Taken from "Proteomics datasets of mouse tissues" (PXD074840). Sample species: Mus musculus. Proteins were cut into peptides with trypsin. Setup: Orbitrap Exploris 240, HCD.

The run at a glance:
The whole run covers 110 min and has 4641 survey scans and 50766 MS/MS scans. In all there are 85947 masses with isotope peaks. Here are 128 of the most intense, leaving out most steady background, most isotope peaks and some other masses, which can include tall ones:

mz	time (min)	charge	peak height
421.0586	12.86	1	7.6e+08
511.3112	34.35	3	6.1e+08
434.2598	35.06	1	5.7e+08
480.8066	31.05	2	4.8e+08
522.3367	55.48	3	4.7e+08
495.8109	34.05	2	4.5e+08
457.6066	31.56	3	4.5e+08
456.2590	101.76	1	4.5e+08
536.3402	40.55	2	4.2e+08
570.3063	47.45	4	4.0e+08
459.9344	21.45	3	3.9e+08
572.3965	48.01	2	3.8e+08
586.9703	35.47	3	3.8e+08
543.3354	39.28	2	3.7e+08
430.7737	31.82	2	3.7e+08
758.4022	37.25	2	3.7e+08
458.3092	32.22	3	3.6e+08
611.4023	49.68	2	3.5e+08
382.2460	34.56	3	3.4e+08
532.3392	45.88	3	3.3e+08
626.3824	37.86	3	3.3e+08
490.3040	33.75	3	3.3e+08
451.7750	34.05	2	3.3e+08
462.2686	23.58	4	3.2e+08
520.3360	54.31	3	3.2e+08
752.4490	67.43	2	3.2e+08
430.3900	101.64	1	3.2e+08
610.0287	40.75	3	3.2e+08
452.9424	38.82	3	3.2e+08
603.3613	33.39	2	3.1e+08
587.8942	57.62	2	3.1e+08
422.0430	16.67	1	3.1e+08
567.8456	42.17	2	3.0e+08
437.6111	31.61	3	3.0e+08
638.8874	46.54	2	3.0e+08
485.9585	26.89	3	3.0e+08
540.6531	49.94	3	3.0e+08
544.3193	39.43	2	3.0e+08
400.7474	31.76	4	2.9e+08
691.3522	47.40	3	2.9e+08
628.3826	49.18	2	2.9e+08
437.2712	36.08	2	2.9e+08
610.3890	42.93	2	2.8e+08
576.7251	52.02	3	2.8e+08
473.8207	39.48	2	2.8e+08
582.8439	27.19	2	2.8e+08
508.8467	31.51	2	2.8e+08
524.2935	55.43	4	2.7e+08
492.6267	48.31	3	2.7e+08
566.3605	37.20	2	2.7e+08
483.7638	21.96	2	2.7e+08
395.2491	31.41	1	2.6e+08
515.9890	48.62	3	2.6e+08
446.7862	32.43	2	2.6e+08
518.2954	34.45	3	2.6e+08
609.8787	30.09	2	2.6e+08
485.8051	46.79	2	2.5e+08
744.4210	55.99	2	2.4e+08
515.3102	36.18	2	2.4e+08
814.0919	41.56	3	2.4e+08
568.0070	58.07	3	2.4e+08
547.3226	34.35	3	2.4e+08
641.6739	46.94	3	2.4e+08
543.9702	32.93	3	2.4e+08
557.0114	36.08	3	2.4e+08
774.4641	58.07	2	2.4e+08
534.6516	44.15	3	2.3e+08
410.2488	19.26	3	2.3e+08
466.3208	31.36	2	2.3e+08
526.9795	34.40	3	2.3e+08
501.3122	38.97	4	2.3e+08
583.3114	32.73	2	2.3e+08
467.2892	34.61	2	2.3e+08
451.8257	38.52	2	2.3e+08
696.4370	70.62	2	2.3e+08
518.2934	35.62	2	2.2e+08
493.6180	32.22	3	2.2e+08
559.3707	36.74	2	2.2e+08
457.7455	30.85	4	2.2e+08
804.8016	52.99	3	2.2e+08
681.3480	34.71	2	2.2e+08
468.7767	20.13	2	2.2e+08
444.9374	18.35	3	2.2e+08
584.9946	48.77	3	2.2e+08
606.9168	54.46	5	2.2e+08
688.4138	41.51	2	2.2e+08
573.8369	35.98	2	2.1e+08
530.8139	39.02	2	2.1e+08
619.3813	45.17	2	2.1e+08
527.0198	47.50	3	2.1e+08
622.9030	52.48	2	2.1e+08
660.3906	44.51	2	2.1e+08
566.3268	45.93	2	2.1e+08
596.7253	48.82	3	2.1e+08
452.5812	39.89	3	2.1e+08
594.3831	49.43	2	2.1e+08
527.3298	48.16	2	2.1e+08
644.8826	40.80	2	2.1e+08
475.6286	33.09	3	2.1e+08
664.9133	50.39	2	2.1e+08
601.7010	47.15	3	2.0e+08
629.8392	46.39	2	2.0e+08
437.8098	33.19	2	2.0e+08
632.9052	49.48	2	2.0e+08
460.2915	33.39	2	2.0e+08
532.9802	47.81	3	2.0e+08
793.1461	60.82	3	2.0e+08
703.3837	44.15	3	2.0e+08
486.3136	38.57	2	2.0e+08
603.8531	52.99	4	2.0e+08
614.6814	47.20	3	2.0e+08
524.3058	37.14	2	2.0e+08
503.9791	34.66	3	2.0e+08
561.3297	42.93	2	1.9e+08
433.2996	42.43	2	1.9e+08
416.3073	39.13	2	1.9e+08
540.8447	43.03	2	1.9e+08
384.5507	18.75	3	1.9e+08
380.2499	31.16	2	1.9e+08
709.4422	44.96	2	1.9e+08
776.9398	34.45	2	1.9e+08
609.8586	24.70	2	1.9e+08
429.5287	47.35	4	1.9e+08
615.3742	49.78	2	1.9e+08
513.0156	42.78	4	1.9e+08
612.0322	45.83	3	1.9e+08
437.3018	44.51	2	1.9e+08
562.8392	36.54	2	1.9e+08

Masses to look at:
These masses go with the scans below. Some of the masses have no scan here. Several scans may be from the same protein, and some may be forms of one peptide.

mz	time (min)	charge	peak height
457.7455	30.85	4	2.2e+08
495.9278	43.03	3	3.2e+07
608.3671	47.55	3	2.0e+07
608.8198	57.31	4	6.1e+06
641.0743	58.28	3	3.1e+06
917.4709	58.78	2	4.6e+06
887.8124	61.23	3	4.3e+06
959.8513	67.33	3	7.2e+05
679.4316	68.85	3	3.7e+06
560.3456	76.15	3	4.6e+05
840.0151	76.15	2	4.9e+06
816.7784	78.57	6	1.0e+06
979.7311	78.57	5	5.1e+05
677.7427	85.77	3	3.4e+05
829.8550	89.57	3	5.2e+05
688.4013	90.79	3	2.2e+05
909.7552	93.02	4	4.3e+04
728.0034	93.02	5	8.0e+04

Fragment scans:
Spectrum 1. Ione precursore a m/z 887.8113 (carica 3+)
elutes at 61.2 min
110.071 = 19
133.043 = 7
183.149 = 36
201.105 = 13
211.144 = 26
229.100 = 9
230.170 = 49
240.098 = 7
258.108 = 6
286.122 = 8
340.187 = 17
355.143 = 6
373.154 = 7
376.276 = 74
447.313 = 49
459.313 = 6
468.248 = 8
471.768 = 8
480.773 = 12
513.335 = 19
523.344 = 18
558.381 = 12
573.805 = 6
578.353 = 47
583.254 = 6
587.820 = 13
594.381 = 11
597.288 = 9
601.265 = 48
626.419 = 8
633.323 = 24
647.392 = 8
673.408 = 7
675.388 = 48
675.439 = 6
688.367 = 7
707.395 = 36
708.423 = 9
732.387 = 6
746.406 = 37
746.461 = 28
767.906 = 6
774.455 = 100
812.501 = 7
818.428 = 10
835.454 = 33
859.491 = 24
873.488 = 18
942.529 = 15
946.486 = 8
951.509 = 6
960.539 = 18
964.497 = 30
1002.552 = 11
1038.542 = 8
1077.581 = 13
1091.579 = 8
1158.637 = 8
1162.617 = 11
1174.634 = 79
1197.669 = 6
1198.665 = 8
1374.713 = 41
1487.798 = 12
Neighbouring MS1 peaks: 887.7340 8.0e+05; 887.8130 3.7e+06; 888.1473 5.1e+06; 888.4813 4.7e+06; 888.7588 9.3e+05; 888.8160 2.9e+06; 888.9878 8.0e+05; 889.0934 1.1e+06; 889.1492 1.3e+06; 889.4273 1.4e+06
Fragment ions:
376.276  y1 +K(tmt)
513.335  y2 +H
626.419  y3 +L
812.501  y4 +W
1198.665  y7 +AWE
873.488  b7
1197.669  b10 +PIN
732.387  b12 2+ +HE
767.906  b13 2+ +A
110.071  H immonium
230.170  tag ion
Interpretation: (tmt)-TLGSVGEPINHEAWEWLHK(tmt)
Match confidence: probable
Lower-ranked matches: none
Likely also present: (tmt)-GMSQLITMAC(cam)GSC(cam)SNENAFK(tmt) (3+), giving y2 523.344, y3 594.381, b4 633.323, y4 708.423, b5 746.406, b6 859.491, y6 951.509, b7 960.539, y7 1038.542, b8 1091.579, b9 1162.617

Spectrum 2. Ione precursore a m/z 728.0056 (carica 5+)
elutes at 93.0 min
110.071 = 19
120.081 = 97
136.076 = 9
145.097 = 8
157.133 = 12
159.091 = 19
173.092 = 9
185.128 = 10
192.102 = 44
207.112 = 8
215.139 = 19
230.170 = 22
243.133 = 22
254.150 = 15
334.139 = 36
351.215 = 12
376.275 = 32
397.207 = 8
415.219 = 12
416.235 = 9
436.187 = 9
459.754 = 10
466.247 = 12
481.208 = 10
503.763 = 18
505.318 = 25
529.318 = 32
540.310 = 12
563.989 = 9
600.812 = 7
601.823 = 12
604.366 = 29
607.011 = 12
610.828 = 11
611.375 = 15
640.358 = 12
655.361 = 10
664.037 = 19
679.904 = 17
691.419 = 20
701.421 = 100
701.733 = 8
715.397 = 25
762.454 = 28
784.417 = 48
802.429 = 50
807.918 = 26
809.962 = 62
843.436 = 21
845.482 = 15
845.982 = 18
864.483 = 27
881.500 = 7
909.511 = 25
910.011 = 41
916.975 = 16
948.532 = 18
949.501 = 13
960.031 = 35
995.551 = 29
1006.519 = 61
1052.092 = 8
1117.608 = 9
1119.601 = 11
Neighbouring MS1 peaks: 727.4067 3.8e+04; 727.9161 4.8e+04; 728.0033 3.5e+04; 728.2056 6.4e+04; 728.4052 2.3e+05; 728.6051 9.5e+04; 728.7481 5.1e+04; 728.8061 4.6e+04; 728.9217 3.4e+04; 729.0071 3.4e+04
Fragment ions:
376.275  y1 +K(tmt)
604.366  y3 +PM
701.421  y4 +P
351.215  y4 2+
864.483  y5 +Y
611.375  y6 2+ +K(tmt)
679.904  y7 2+ +H
809.962  y9 2+ +PY
540.310  y9 3+
845.482  y10 2+ +A
563.989  y10 3+
909.511  y12 2+ +GA
960.031  y13 2+ +T
640.358  y13 3+
995.551  y14 2+ +A
664.037  y14 3+
1052.092  y15 2+ +L
701.733  y15 3+
416.235  b2 +(tmt)-AD
529.318  b3 +I
715.397  b4 +W
802.429  b5 +S
949.501  b6 +F
1006.519  b7 +G
1119.601  b8 +I
784.417  b5-H2O
145.097  int. TA-CO
157.133  int. AI-CO
173.092  int. TA
185.128  int. AI
215.139  int. IT
243.133  int. IE
415.219  int. TAIE
110.071  H immonium
120.081  F immonium
136.076  Y immonium
159.091  W immonium
230.170  tag ion
845.982  y10 2+ 13C
910.011  y12 2+ 13C
Interpretation: (tmt)-ADIWSFGITAIELATGAAPYHK(tmt)YPPMK(tmt)
Match confidence: confident
Lower-ranked matches: none

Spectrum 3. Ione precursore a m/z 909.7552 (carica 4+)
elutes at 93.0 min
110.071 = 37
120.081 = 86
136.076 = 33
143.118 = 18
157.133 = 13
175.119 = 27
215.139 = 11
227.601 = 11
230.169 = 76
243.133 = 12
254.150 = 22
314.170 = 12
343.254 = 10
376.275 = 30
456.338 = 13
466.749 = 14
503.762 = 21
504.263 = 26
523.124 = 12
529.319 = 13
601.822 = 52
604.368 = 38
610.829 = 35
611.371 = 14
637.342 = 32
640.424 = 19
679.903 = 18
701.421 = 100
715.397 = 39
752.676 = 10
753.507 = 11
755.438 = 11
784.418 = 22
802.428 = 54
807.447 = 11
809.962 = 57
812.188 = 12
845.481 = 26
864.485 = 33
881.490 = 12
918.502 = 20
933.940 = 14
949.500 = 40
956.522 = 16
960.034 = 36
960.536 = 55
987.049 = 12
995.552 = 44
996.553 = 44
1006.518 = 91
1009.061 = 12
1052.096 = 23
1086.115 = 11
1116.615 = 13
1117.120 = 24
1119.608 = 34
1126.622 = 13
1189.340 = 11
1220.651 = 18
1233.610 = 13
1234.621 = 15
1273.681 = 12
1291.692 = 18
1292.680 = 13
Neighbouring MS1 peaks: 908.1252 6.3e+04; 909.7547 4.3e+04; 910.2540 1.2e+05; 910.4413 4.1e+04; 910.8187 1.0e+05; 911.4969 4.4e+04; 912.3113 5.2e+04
The same neutral mass as scan 2, in a different charge state and at about the same time. Recurring here: scan 2's y5, y6 2+, y7 2+, y9 2+, y10 2+, y13 2+, y14 2+ and y15 2+.
Fragment ions:
376.275  y1 +K(tmt)
604.368  y3 +PM
701.421  y4 +P
864.485  y5 +Y
611.371  y6 2+ +K(tmt)
679.903  y7 2+ +H
809.962  y9 2+ +PY
845.481  y10 2+ +A
960.034  y13 2+ +TGA
995.552  y14 2+ +A
1052.096  y15 2+ +L
1116.615  y16 2+ +E
529.319  b3 +(tmt)-ADI
715.397  b4 +W
802.428  b5 +S
949.500  b6 +F
1006.518  b7 +G
1119.608  b8 +I
1220.651  b9 +T
1291.692  b10 +A
784.418  b5-H2O
1273.681  b10-H2O
215.139  int. IT
243.133  int. IE
314.170  int. AIE
755.438  int. PYHK(tmt)
918.502  int. PYHK(tmt)Y
110.071  H immonium
120.081  F immonium
136.076  Y immonium
230.169  tag ion
960.536  y13 2+ 13C
1117.120  y16 2+ 13C
Interpretation: (tmt)-ADIWSFGITAIELATGAAPYHK(tmt)YPPMK(tmt)
Match confidence: confident
Lower-ranked matches: none

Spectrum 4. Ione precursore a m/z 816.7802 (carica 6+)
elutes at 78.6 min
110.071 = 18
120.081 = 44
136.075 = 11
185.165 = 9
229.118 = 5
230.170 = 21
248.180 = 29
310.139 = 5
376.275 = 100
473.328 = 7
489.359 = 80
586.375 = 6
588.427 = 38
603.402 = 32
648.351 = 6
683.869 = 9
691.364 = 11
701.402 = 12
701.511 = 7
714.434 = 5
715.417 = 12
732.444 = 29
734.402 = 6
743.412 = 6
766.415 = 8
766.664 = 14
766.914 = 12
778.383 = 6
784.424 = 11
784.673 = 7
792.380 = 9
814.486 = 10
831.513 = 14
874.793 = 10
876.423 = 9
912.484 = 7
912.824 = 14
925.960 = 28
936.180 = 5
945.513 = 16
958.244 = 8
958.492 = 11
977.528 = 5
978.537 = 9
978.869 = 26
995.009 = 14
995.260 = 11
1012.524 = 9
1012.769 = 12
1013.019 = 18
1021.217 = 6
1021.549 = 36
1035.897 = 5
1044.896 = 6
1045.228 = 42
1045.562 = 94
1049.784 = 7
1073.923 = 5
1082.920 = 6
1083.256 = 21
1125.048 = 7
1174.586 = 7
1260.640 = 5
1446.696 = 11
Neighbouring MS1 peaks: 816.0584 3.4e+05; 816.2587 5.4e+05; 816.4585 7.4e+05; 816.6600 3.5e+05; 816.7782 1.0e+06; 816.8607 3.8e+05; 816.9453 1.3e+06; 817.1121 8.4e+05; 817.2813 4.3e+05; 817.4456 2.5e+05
Fragment ions:
376.275  y1 +K(tmt)
489.359  y2 +L
588.427  y3 +V
701.511  y4 +I
701.402  b5
814.486  b6 +I
1260.640  b10
1446.696  b12 +AD
792.380  b13 2+ +H
876.423  b15 2+ +PA
925.960  b16 2+ +V
1125.048  b20 2+
1174.586  b21 2+ +V
473.328  a3
586.375  int. DIK(tmt)
110.071  H immonium
120.081  F immonium
136.075  Y immonium
230.170  tag ion
Interpretation: (tmt)-LGTAEIEDAMADHPAVPETAVIGYPHDIK(tmt)GEAAFAFIVLK(tmt) isolated at M+1
Match confidence: probable
Lower-ranked matches: none

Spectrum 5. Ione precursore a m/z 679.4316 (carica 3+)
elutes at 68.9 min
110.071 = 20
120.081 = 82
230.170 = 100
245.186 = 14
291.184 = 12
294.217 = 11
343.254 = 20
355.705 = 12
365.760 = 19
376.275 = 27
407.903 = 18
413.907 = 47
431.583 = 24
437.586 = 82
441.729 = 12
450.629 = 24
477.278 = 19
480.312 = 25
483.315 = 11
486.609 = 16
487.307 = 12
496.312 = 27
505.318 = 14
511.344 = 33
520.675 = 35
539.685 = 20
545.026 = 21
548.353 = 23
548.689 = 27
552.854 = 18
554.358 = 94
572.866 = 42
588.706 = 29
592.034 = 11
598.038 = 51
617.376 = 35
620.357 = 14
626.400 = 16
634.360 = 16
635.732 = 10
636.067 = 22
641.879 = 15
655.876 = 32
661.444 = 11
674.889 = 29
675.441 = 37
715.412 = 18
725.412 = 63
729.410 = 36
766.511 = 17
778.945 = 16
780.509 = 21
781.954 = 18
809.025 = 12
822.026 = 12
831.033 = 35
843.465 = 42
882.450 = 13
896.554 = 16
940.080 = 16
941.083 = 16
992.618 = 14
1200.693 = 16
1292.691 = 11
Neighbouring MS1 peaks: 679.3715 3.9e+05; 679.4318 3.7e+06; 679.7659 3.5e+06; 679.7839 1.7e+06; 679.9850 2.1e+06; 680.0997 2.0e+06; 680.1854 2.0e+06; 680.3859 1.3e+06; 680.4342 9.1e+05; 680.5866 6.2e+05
Fragment ions:
245.186  y2 +LL
477.278  y4 +TM
294.217  b1 2+ +(tmt)-K(tmt)
992.618  b4 +YLE
675.441  b5 2+ +K(tmt)
780.509  b7 2+ +PI
831.033  b8 2+ +T
896.554  b9 2+ +M
822.026  b8-H2O 2+
230.170  tag ion
Interpretation: (tmt)-K(tmt)YLEK(tmt)PITMLL
Match confidence: probable
Lower-ranked matches: none

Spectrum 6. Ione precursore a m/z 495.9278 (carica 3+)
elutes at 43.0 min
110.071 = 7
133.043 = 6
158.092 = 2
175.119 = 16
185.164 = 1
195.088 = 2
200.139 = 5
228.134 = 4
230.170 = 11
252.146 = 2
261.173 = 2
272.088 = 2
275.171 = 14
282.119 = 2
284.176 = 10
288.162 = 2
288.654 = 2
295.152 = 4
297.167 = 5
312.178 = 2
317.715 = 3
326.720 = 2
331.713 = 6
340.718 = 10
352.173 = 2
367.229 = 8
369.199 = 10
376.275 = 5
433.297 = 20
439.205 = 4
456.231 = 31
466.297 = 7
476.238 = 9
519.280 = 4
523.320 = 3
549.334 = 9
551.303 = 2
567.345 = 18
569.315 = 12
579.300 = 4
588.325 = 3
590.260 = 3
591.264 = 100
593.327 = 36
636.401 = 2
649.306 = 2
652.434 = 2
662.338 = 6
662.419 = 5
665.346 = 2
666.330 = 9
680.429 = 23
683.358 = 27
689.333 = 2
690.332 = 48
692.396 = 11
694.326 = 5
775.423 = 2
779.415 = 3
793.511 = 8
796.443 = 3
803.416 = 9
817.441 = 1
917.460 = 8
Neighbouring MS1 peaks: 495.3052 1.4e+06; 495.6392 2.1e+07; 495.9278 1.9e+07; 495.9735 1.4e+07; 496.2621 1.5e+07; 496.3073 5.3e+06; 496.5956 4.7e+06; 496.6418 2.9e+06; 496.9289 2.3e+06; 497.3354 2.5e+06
Fragment ions:
175.119  y1 +R
312.178  y2 +H
369.199  y3 +G
456.231  y4 +S
569.315  y5 +I
683.358  y6 +N
796.443  y7 +I
476.238  b2 +(tmt)-MD
591.264  b3 +D
690.332  b4 +V
803.416  b5 +I
917.460  b6 +N
158.092  y1-NH3
295.152  y2-NH3
352.173  y3-NH3
439.205  y4-NH3
551.303  y5-H2O
665.346  y6-H2O
666.330  y6-NH3
779.415  y7-NH3
662.338  a4
775.423  a5
195.088  int. GH
200.139  int. IN-CO
228.134  int. IN
282.119  int. SGH
110.071  H immonium
230.170  tag ion
Interpretation: (tmt)-MDDVINISGHR
Match confidence: confident
Lower-ranked matches: none
Likely also present: (tmt)-HVTLLVC(cam)GK(tmt) (3+), giving y1 376.275, y2 433.297, b2 466.297, b3 567.345, y3 593.327, b4 680.429, y4 692.396, b5 793.511

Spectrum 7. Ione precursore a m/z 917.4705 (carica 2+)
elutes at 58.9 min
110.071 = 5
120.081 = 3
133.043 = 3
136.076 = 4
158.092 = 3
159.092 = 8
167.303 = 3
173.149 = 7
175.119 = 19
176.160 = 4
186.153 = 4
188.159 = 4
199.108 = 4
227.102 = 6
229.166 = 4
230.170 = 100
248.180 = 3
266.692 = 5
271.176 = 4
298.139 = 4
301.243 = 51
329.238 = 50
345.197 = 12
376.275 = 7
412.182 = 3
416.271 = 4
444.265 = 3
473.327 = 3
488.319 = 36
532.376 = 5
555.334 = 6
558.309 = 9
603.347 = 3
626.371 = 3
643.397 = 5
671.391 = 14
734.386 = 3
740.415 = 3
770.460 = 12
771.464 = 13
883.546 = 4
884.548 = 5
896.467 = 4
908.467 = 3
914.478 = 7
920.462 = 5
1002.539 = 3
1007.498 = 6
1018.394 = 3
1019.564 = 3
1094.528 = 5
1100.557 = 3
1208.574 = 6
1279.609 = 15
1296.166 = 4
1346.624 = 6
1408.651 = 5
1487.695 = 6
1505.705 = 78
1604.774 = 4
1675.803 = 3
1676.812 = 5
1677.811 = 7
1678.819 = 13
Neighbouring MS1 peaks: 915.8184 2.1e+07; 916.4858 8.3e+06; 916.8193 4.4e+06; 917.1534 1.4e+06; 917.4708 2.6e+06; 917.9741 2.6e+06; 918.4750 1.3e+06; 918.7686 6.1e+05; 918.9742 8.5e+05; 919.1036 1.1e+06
Fragment ions:
175.119  y1 +R
488.319  y4 +TVI
603.347  y5 +D
734.386  y6 +M
920.462  y7 +W
1007.498  y8 +S
1094.528  y9 +S
1208.574  y10 +N
1279.609  y11 +A
1408.651  y12 +E
1505.705  y13 +P
329.238  b1 +(tmt)-V
555.334  b3 +PE
626.371  b4 +A
740.415  b5 +N
914.478  b7 +SS
1100.557  b8 +W
1346.624  b10 +MD
158.092  y1-NH3
271.176  y2-NH3
1487.695  y13-H2O
896.467  b7-H2O
301.243  a1
908.467  parent-H2O 2+
199.108  int. PE-CO
227.102  int. PE
298.139  int. PEA
412.182  int. PEAN
159.092  W immonium
230.170  tag ion
Interpretation: (tmt)-VPEANSSWMDTVIR
Match confidence: confident
Lower-ranked matches: none

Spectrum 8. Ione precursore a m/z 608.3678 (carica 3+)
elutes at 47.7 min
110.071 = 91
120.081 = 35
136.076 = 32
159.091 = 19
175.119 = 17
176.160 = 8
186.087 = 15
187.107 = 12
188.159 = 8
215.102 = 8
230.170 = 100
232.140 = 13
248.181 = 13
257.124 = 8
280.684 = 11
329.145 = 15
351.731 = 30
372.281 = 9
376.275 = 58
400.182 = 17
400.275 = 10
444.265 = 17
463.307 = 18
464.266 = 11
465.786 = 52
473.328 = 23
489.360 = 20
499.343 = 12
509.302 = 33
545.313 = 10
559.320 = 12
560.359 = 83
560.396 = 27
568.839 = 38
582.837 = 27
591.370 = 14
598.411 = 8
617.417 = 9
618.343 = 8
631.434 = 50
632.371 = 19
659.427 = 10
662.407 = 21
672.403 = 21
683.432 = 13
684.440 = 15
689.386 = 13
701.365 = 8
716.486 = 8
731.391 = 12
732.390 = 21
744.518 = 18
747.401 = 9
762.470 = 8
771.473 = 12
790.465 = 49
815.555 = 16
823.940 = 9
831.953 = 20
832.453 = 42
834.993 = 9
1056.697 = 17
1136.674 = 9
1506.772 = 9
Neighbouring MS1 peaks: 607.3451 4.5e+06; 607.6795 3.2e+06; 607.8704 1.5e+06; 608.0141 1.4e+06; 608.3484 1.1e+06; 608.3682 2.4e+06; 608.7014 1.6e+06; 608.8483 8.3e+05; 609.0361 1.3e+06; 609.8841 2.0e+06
Fragment ions:
376.275  y1 +K(tmt)
463.307  y2 +S
560.359  y3 +P
280.684  y3 2+
659.427  y4 +V
351.731  b2 2+ +(tmt)-K(tmt)D
465.786  b4 2+ +ID
509.302  b5 2+ +S
582.837  b6 2+ +F
632.371  b7 2+ +V
684.440  b2-H2O
120.081  F immonium
230.170  tag ion
Interpretation: (tmt)-K(tmt)DIDSFVPSK(tmt)
Match confidence: confident
Lower-ranked matches: none

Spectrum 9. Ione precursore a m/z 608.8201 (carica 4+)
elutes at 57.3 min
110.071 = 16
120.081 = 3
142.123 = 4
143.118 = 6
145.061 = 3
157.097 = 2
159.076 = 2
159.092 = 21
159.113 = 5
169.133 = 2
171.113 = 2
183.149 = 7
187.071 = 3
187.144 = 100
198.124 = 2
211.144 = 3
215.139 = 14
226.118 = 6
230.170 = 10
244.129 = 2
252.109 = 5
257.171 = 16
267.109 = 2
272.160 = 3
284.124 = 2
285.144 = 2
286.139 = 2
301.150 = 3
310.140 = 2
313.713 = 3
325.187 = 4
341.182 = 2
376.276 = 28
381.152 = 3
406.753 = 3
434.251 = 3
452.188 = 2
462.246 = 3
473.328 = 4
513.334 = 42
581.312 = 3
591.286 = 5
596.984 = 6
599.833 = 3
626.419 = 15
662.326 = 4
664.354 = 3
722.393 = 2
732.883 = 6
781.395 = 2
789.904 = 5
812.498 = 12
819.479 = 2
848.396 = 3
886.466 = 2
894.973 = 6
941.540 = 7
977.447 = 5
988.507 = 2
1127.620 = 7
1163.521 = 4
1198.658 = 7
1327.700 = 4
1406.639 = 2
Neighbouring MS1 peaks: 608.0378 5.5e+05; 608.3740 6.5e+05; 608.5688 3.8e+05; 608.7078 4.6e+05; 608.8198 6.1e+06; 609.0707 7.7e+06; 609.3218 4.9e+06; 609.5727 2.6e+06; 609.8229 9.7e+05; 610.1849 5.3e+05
Compared with scan 1, the neutral mass is about 229.16 Da lighter. The peaks in common include scan 1's y1, y2, y3, y4 and y7.
Fragment ions:
376.276  y1 +K(tmt)
513.334  y2 +H
257.171  y2 2+
626.419  y3 +L
313.713  y3 2+
812.498  y4 +W
406.753  y4 2+
941.540  y5 +E
1127.620  y6 +W
1198.658  y7 +A
599.833  y7 2+
1327.700  y8 +E
664.354  y8 2+
732.883  y9 2+ +H
789.904  y10 2+ +N
894.973  y12 2+ +PI
596.984  y12 3+
215.139  b2 +TL
272.160  b3 +G
781.395  y10-NH3 2+
886.466  y12-NH3 2+
341.182  b4-H2O
187.144  a2
143.118  int. LG-CO
145.061  int. GS
157.097  int. VG
159.076  int. GE-CO
171.113  int. LG
183.149  int. PI-CO
187.071  int. GE
211.144  int. PI
226.118  int. GSV-H2O
244.129  int. GSV
252.109  int. NH
267.109  int. HE
284.124  int. GEP
286.139  int. VGE
301.150  int. GSVG
325.187  int. PIN
381.152  int. NHE
452.188  int. NHEA
462.246  int. PINH
591.286  int. PINHE
662.326  int. PINHEA
110.071  H immonium
159.092  W immonium
230.170  tag ion
Interpretation: TLGSVGEPINHEAWEWLHK(tmt)
Match confidence: confident
Lower-ranked matches: none

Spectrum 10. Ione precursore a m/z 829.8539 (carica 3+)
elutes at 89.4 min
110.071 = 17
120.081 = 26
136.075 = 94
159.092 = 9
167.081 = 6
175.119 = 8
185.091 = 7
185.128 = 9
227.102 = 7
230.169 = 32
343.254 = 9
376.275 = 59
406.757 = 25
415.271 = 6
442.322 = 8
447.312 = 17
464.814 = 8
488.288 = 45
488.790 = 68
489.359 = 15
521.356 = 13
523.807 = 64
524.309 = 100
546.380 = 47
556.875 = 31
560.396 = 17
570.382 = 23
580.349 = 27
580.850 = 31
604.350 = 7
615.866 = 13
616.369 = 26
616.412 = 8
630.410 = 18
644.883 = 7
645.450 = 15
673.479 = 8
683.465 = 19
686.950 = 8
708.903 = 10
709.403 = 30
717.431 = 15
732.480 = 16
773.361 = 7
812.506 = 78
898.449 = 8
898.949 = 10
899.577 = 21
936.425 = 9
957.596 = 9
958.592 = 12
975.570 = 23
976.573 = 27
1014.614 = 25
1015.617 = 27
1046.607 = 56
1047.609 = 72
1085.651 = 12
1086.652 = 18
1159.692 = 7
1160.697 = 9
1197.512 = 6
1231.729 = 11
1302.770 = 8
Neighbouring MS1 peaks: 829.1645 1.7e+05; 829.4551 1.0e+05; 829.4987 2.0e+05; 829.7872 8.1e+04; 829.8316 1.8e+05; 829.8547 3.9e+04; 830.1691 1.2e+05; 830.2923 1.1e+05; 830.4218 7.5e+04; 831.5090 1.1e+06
Fragment ions:
376.275  y1 +K(tmt)
447.312  y2 +A
560.396  y3 +L
673.479  y4 +I
899.577  y6 +PE
464.814  b4 2+
521.356  b5 2+ +L
556.875  b6 2+ +A
630.410  b7 2+ +F
686.950  b8 2+ +L
120.081  F immonium
230.169  tag ion
Interpretation: (tmt)-VK(tmt)ELLAFLSEPEILAK(tmt)
Match confidence: confident
Lower-ranked matches: none

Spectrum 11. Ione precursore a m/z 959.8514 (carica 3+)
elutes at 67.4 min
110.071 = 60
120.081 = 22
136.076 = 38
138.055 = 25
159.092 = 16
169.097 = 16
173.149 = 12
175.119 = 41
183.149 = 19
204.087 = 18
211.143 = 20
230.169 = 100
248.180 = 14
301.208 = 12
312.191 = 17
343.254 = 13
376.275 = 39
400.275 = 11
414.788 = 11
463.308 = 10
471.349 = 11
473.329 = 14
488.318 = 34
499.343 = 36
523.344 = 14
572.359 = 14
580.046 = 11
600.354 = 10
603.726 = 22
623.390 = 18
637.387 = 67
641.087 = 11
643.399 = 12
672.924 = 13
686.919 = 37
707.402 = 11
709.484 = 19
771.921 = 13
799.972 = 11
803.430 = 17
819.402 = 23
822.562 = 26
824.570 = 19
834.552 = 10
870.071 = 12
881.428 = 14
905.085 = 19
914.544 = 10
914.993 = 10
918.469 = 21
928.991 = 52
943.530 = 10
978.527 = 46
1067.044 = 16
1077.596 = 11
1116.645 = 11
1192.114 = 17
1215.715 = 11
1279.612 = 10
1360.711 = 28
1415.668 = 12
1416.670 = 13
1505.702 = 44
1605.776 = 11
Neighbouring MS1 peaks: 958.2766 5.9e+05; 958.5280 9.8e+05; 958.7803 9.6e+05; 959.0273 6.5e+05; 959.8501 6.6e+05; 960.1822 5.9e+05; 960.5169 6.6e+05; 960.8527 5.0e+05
Against scan 7, the neutral mass is about 1043.61 Da heavier. The peaks in common include scan 7's y1, y4, y11 and y13.
Fragment ions:
175.119  y1 +R
488.318  y4 +TVI
1279.612  y11
1505.702  y13 +PE
301.208  b1 +(tmt)-A
572.359  b4 +SAL
643.399  b5 +A
803.430  b6 +C(cam)
637.387  b8 2+ +LK(tmt)
686.919  b9 2+ +V
799.972  b11 2+ +PE
159.092  W immonium
230.169  tag ion
Interpretation: (tmt)-ASALAC(cam)LK(tmt)VPEANSSWMDTVIR
Match confidence: probable
Lower-ranked matches: none

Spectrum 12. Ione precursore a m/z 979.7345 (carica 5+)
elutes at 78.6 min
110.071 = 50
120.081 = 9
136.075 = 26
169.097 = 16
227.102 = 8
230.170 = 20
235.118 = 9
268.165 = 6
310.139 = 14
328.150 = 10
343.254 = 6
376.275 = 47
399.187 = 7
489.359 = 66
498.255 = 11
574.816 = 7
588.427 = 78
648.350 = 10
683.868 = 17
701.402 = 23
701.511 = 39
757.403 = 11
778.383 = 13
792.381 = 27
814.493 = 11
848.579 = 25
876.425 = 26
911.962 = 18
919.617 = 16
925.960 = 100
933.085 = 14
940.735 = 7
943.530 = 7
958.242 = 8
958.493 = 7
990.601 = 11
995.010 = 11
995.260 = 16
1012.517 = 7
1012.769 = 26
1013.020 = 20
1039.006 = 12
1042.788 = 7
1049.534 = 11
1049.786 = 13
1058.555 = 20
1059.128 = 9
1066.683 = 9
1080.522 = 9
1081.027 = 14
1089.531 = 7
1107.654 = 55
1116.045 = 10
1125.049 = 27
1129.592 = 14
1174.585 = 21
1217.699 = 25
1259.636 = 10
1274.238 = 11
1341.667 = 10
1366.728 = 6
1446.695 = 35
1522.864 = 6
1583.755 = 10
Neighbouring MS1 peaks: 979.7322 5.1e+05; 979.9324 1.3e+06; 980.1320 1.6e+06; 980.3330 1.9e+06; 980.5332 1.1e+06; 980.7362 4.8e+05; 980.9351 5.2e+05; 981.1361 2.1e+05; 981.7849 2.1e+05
Fragment ions:
376.275  y1 +K(tmt)
489.359  y2 +L
588.427  y3 +V
701.511  y4 +I
848.579  y5 +F
919.617  y6 +A
1066.683  y7 +F
933.085  y13 2+
990.601  y14 2+ +D
1059.128  y15 2+ +H
1107.654  y16 2+ +P
1217.699  y18 2+ +GY
1274.238  y19 2+ +I
1522.864  y24 2+
343.254  b1 +(tmt)-L
701.402  b5
814.493  b6 +I
943.530  b7 +E
1058.555  b8 +D
1129.592  b9 +A
1446.695  b12 +MAD
1583.755  b13 +H
792.381  b13 2+
876.425  b15 2+ +PA
925.960  b16 2+ +V
1039.006  b18 2+ +PE
1089.531  b19 2+ +T
1125.049  b20 2+ +A
1174.585  b21 2+ +V
1259.636  b23 2+ +IG
1080.522  b19-H2O 2+
1116.045  b20-H2O 2+
169.097  int. PA
227.102  int. PE
235.118  int. HP
268.165  int. PAV
310.139  int. PET-H2O
328.150  int. PET
399.187  int. PETA
498.255  int. PETAV
110.071  H immonium
120.081  F immonium
136.075  Y immonium
230.170  tag ion
1081.027  b19-H2O 2+ 13C
Interpretation: (tmt)-LGTAEIEDAMADHPAVPETAVIGYPHDIK(tmt)GEAAFAFIVLK(tmt)
Match confidence: confident
Lower-ranked matches: none

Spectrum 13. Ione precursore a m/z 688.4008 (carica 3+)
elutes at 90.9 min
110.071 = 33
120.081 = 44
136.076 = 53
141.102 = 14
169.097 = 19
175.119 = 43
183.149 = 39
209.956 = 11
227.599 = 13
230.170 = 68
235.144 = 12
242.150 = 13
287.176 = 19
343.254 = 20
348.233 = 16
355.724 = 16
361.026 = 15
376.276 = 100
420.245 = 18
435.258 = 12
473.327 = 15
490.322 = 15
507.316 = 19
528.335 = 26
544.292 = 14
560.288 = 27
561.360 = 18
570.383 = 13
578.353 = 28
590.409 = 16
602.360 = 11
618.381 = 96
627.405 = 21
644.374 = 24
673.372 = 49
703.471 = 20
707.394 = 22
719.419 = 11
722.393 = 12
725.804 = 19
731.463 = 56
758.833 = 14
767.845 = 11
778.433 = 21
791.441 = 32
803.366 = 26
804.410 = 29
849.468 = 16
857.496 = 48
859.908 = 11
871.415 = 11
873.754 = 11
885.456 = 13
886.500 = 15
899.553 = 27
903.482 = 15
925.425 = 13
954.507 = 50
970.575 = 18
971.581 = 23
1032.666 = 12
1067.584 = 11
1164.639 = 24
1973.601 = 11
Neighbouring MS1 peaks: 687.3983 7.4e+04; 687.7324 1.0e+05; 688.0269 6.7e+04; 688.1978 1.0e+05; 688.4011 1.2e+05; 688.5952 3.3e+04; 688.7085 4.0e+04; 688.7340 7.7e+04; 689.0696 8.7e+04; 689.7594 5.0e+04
Fragment ions:
175.119  y1 +R
644.374  y6
791.441  y7 +F
954.507  y8 +Y
1067.584  y9 +I
1164.639  y10 +P
343.254  b1 +(tmt)-I
490.322  b2 +F
561.360  b3 +A
618.381  b4 +G
731.463  b5 +I
899.553  b7 +PA
778.433  y15-H2O 2+
703.471  a5
242.150  int. AGI
120.081  F immonium
136.076  Y immonium
230.170  tag ion
Interpretation: (tmt)-IFAGIPAPIYFGALIDR
Match confidence: possible
Lower-ranked matches: (tmt)-LFAGIPAPIYFGALIDR, possible
Mass alone cannot separate the I and L versions.

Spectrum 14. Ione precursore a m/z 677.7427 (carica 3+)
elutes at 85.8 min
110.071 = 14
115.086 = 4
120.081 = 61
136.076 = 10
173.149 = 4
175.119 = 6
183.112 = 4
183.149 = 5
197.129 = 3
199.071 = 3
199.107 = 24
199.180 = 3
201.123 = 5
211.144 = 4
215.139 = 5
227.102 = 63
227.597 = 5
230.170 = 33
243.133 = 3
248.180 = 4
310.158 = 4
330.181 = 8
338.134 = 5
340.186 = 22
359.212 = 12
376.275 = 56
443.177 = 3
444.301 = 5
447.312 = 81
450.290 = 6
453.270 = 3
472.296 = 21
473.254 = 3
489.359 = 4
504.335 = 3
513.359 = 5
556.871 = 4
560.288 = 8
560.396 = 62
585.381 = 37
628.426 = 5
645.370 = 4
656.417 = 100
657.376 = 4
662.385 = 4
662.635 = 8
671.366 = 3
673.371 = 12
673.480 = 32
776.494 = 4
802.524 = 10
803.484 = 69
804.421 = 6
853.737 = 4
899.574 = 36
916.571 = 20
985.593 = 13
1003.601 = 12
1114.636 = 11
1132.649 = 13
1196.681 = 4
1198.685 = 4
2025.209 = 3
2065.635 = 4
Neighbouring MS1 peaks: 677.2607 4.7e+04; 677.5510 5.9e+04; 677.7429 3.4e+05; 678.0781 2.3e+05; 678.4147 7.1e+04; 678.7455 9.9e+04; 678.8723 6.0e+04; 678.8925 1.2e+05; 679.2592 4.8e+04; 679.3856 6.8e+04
Relative to scan 10, the neutral mass is about 456.33 Da lighter. The peaks in common include scan 10's y1, y2, y3, y4 and y6.
Fragment ions:
376.275  y1 +K(tmt)
447.312  y2 +A
560.396  y3 +L
673.480  y4 +I
802.524  y5 +E
899.574  y6 +P
450.290  y6 2+
359.212  b1 +(tmt)-E
472.296  b2 +L
585.381  b3 +L
656.417  b4 +A
803.484  b5 +F
916.571  b6 +L
1003.601  b7 +S
1132.649  b8 +E
985.593  b7-H2O
1114.636  b8-H2O
444.301  a2
628.426  a4
183.112  int. LS-H2O
199.107  int. EP-CO
201.123  int. LS
215.139  int. EI-CO
227.102  int. EP
243.133  int. EI
340.186  int. PEI
443.177  int. SEPE
453.270  int. PEIL
120.081  F immonium
230.170  tag ion
Interpretation: (tmt)-ELLAFLSEPEILAK(tmt)
Match confidence: confident
Lower-ranked matches: none

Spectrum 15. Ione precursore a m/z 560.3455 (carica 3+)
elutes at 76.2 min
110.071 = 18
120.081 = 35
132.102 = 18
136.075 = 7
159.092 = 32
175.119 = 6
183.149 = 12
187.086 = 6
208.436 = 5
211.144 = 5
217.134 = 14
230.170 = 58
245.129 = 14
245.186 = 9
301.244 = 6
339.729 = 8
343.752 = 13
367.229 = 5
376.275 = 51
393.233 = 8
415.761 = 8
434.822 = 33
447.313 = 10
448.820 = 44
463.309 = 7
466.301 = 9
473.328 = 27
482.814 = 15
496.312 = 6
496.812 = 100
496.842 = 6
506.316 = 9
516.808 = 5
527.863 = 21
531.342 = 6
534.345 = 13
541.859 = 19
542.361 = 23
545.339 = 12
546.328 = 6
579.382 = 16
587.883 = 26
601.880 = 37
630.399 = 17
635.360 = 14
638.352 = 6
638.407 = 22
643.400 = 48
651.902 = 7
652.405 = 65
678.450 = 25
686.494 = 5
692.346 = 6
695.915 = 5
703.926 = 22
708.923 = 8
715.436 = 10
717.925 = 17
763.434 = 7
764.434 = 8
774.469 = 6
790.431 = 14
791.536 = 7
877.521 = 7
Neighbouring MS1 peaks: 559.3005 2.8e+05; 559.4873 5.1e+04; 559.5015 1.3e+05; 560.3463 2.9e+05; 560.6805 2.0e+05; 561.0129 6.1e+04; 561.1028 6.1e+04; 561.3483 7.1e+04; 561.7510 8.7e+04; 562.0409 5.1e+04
Relative to scan 5, the neutral mass is about 357.26 Da lighter. Recurring here: that scan's y2. Shifted by that mass, divided by the ion's charge: scan 5's b4 to 635.360 (b3 here), b5 2+ to 496.812 (b4 2+ here), b7 2+ to 601.880 (b6 2+ here), b8 2+ to 652.405 (b7 2+ here), b9 2+ to 717.925 (b8 2+ here).
Fragment ions:
132.102  y1 +L
245.186  y2 +L
393.233  b1 +(tmt)-Y
506.316  b2 +L
635.360  b3 +E
496.812  b4 2+ +K(tmt)
545.339  b5 2+ +P
601.880  b6 2+ +I
652.405  b7 2+ +T
717.925  b8 2+ +M
774.469  b9 2+ +L
643.400  b7-H2O 2+
708.923  b8-H2O 2+
136.075  Y immonium
230.170  tag ion
Interpretation: (tmt)-YLEK(tmt)PITMLL
Match confidence: confident
Lower-ranked matches: none

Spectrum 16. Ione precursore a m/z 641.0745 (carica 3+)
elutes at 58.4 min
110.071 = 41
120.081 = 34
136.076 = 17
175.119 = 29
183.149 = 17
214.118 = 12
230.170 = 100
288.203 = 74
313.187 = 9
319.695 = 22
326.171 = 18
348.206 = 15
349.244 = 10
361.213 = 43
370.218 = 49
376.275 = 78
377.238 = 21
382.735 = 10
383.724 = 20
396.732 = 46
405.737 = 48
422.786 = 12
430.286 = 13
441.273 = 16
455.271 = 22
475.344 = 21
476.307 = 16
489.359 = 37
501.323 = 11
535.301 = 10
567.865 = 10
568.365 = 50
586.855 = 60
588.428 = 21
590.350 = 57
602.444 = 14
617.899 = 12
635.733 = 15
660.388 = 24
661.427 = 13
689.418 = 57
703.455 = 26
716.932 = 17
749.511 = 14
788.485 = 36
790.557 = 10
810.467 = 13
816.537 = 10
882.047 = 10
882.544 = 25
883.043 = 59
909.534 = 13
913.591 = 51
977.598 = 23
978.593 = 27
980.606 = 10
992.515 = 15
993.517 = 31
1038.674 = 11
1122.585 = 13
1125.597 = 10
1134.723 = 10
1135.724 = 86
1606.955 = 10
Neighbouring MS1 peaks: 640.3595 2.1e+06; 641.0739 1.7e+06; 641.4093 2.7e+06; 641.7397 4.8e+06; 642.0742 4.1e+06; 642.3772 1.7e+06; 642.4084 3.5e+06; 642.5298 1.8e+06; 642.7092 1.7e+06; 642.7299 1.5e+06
Fragment ions:
376.275  y1 +K(tmt)
489.359  y2 +I
602.444  y3 +I
749.511  y4 +F
422.786  b4 2+
586.855  b7 2+ +VND
660.388  b8 2+ +F
716.932  b9 2+ +I
120.081  F immonium
230.170  tag ion
Interpretation: (tmt)-GK(tmt)ISVNDFIIK(tmt)
Match confidence: confident
Lower-ranked matches: none
Likely also present: (tmt)-FVNVVPTFGK(tmt)K(tmt) (3+), giving b2 476.307, b3 590.350, b4 689.418, b5 788.485, y3 790.557, y5 1038.674, y6 1135.724

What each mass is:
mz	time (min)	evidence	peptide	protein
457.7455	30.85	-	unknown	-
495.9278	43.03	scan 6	(tmt)-MDDVINISGHR	Acss1
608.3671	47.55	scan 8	(tmt)-K(tmt)DIDSFVPSK(tmt)	Dlat
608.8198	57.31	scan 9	TLGSVGEPINHEAWEWLHK(tmt)	Acss1
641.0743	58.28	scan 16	(tmt)-GK(tmt)ISVNDFIIK(tmt)	Dlat
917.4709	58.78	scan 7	(tmt)-VPEANSSWMDTVIR	Dlat
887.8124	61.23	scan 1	(tmt)-TLGSVGEPINHEAWEWLHK(tmt)	Acss1
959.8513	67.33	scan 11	(tmt)-ASALAC(cam)LK(tmt)VPEANSSWMDTVIR	Dlat
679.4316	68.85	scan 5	(tmt)-K(tmt)YLEK(tmt)PITMLL	Dlat
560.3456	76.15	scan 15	(tmt)-YLEK(tmt)PITMLL	Dlat
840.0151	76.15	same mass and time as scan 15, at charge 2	(tmt)-YLEK(tmt)PITMLL	Dlat
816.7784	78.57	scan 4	(tmt)-LGTAEIEDAMADHPAVPETAVIGYPHDIK(tmt)GEAAFAFIVLK(tmt) isolated at M+1	Acss1
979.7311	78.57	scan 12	(tmt)-LGTAEIEDAMADHPAVPETAVIGYPHDIK(tmt)GEAAFAFIVLK(tmt)	Acss1
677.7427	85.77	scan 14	(tmt)-ELLAFLSEPEILAK(tmt)	Rimoc1
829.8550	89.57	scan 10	(tmt)-VK(tmt)ELLAFLSEPEILAK(tmt)	Rimoc1
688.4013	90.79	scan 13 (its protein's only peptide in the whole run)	(tmt)-IFAGIPAPIYFGALIDR (I or L uncertain)	Slco1a5 (or a close relative) (rests on one peptide)
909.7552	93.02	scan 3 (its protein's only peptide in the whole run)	(tmt)-ADIWSFGITAIELATGAAPYHK(tmt)YPPMK(tmt)	Oxsr1 (rests on one peptide)
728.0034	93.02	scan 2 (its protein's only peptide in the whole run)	(tmt)-ADIWSFGITAIELATGAAPYHK(tmt)YPPMK(tmt)	Oxsr1 (rests on one peptide)

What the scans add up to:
- Scans 1, 4, 6, 9 and 12: 3 peptides of Acetyl-coenzyme A synthetase 2-like, mitochondrial (Acss1, Q99NB1). These scans cover residues 405-423 and 542-592 of its 682 residues.
- Scans 5, 7, 8, 11, 15 and 16: 6 peptides of Dihydrolipoyllysine-residue acetyltransferase component of pyruvate dehydrogenase complex, mitochondrial (Dlat, Q8BMF4). These scans cover residues 382-391, 467-499 and 632-642 of its 642 residues.
- Scans 10 and 14: 2 peptides of RAB7A-interacting MON1-CCZ1 complex subunit 1 (Rimoc1, Q8BR90). These scans cover residues 96-111 of its 294 residues.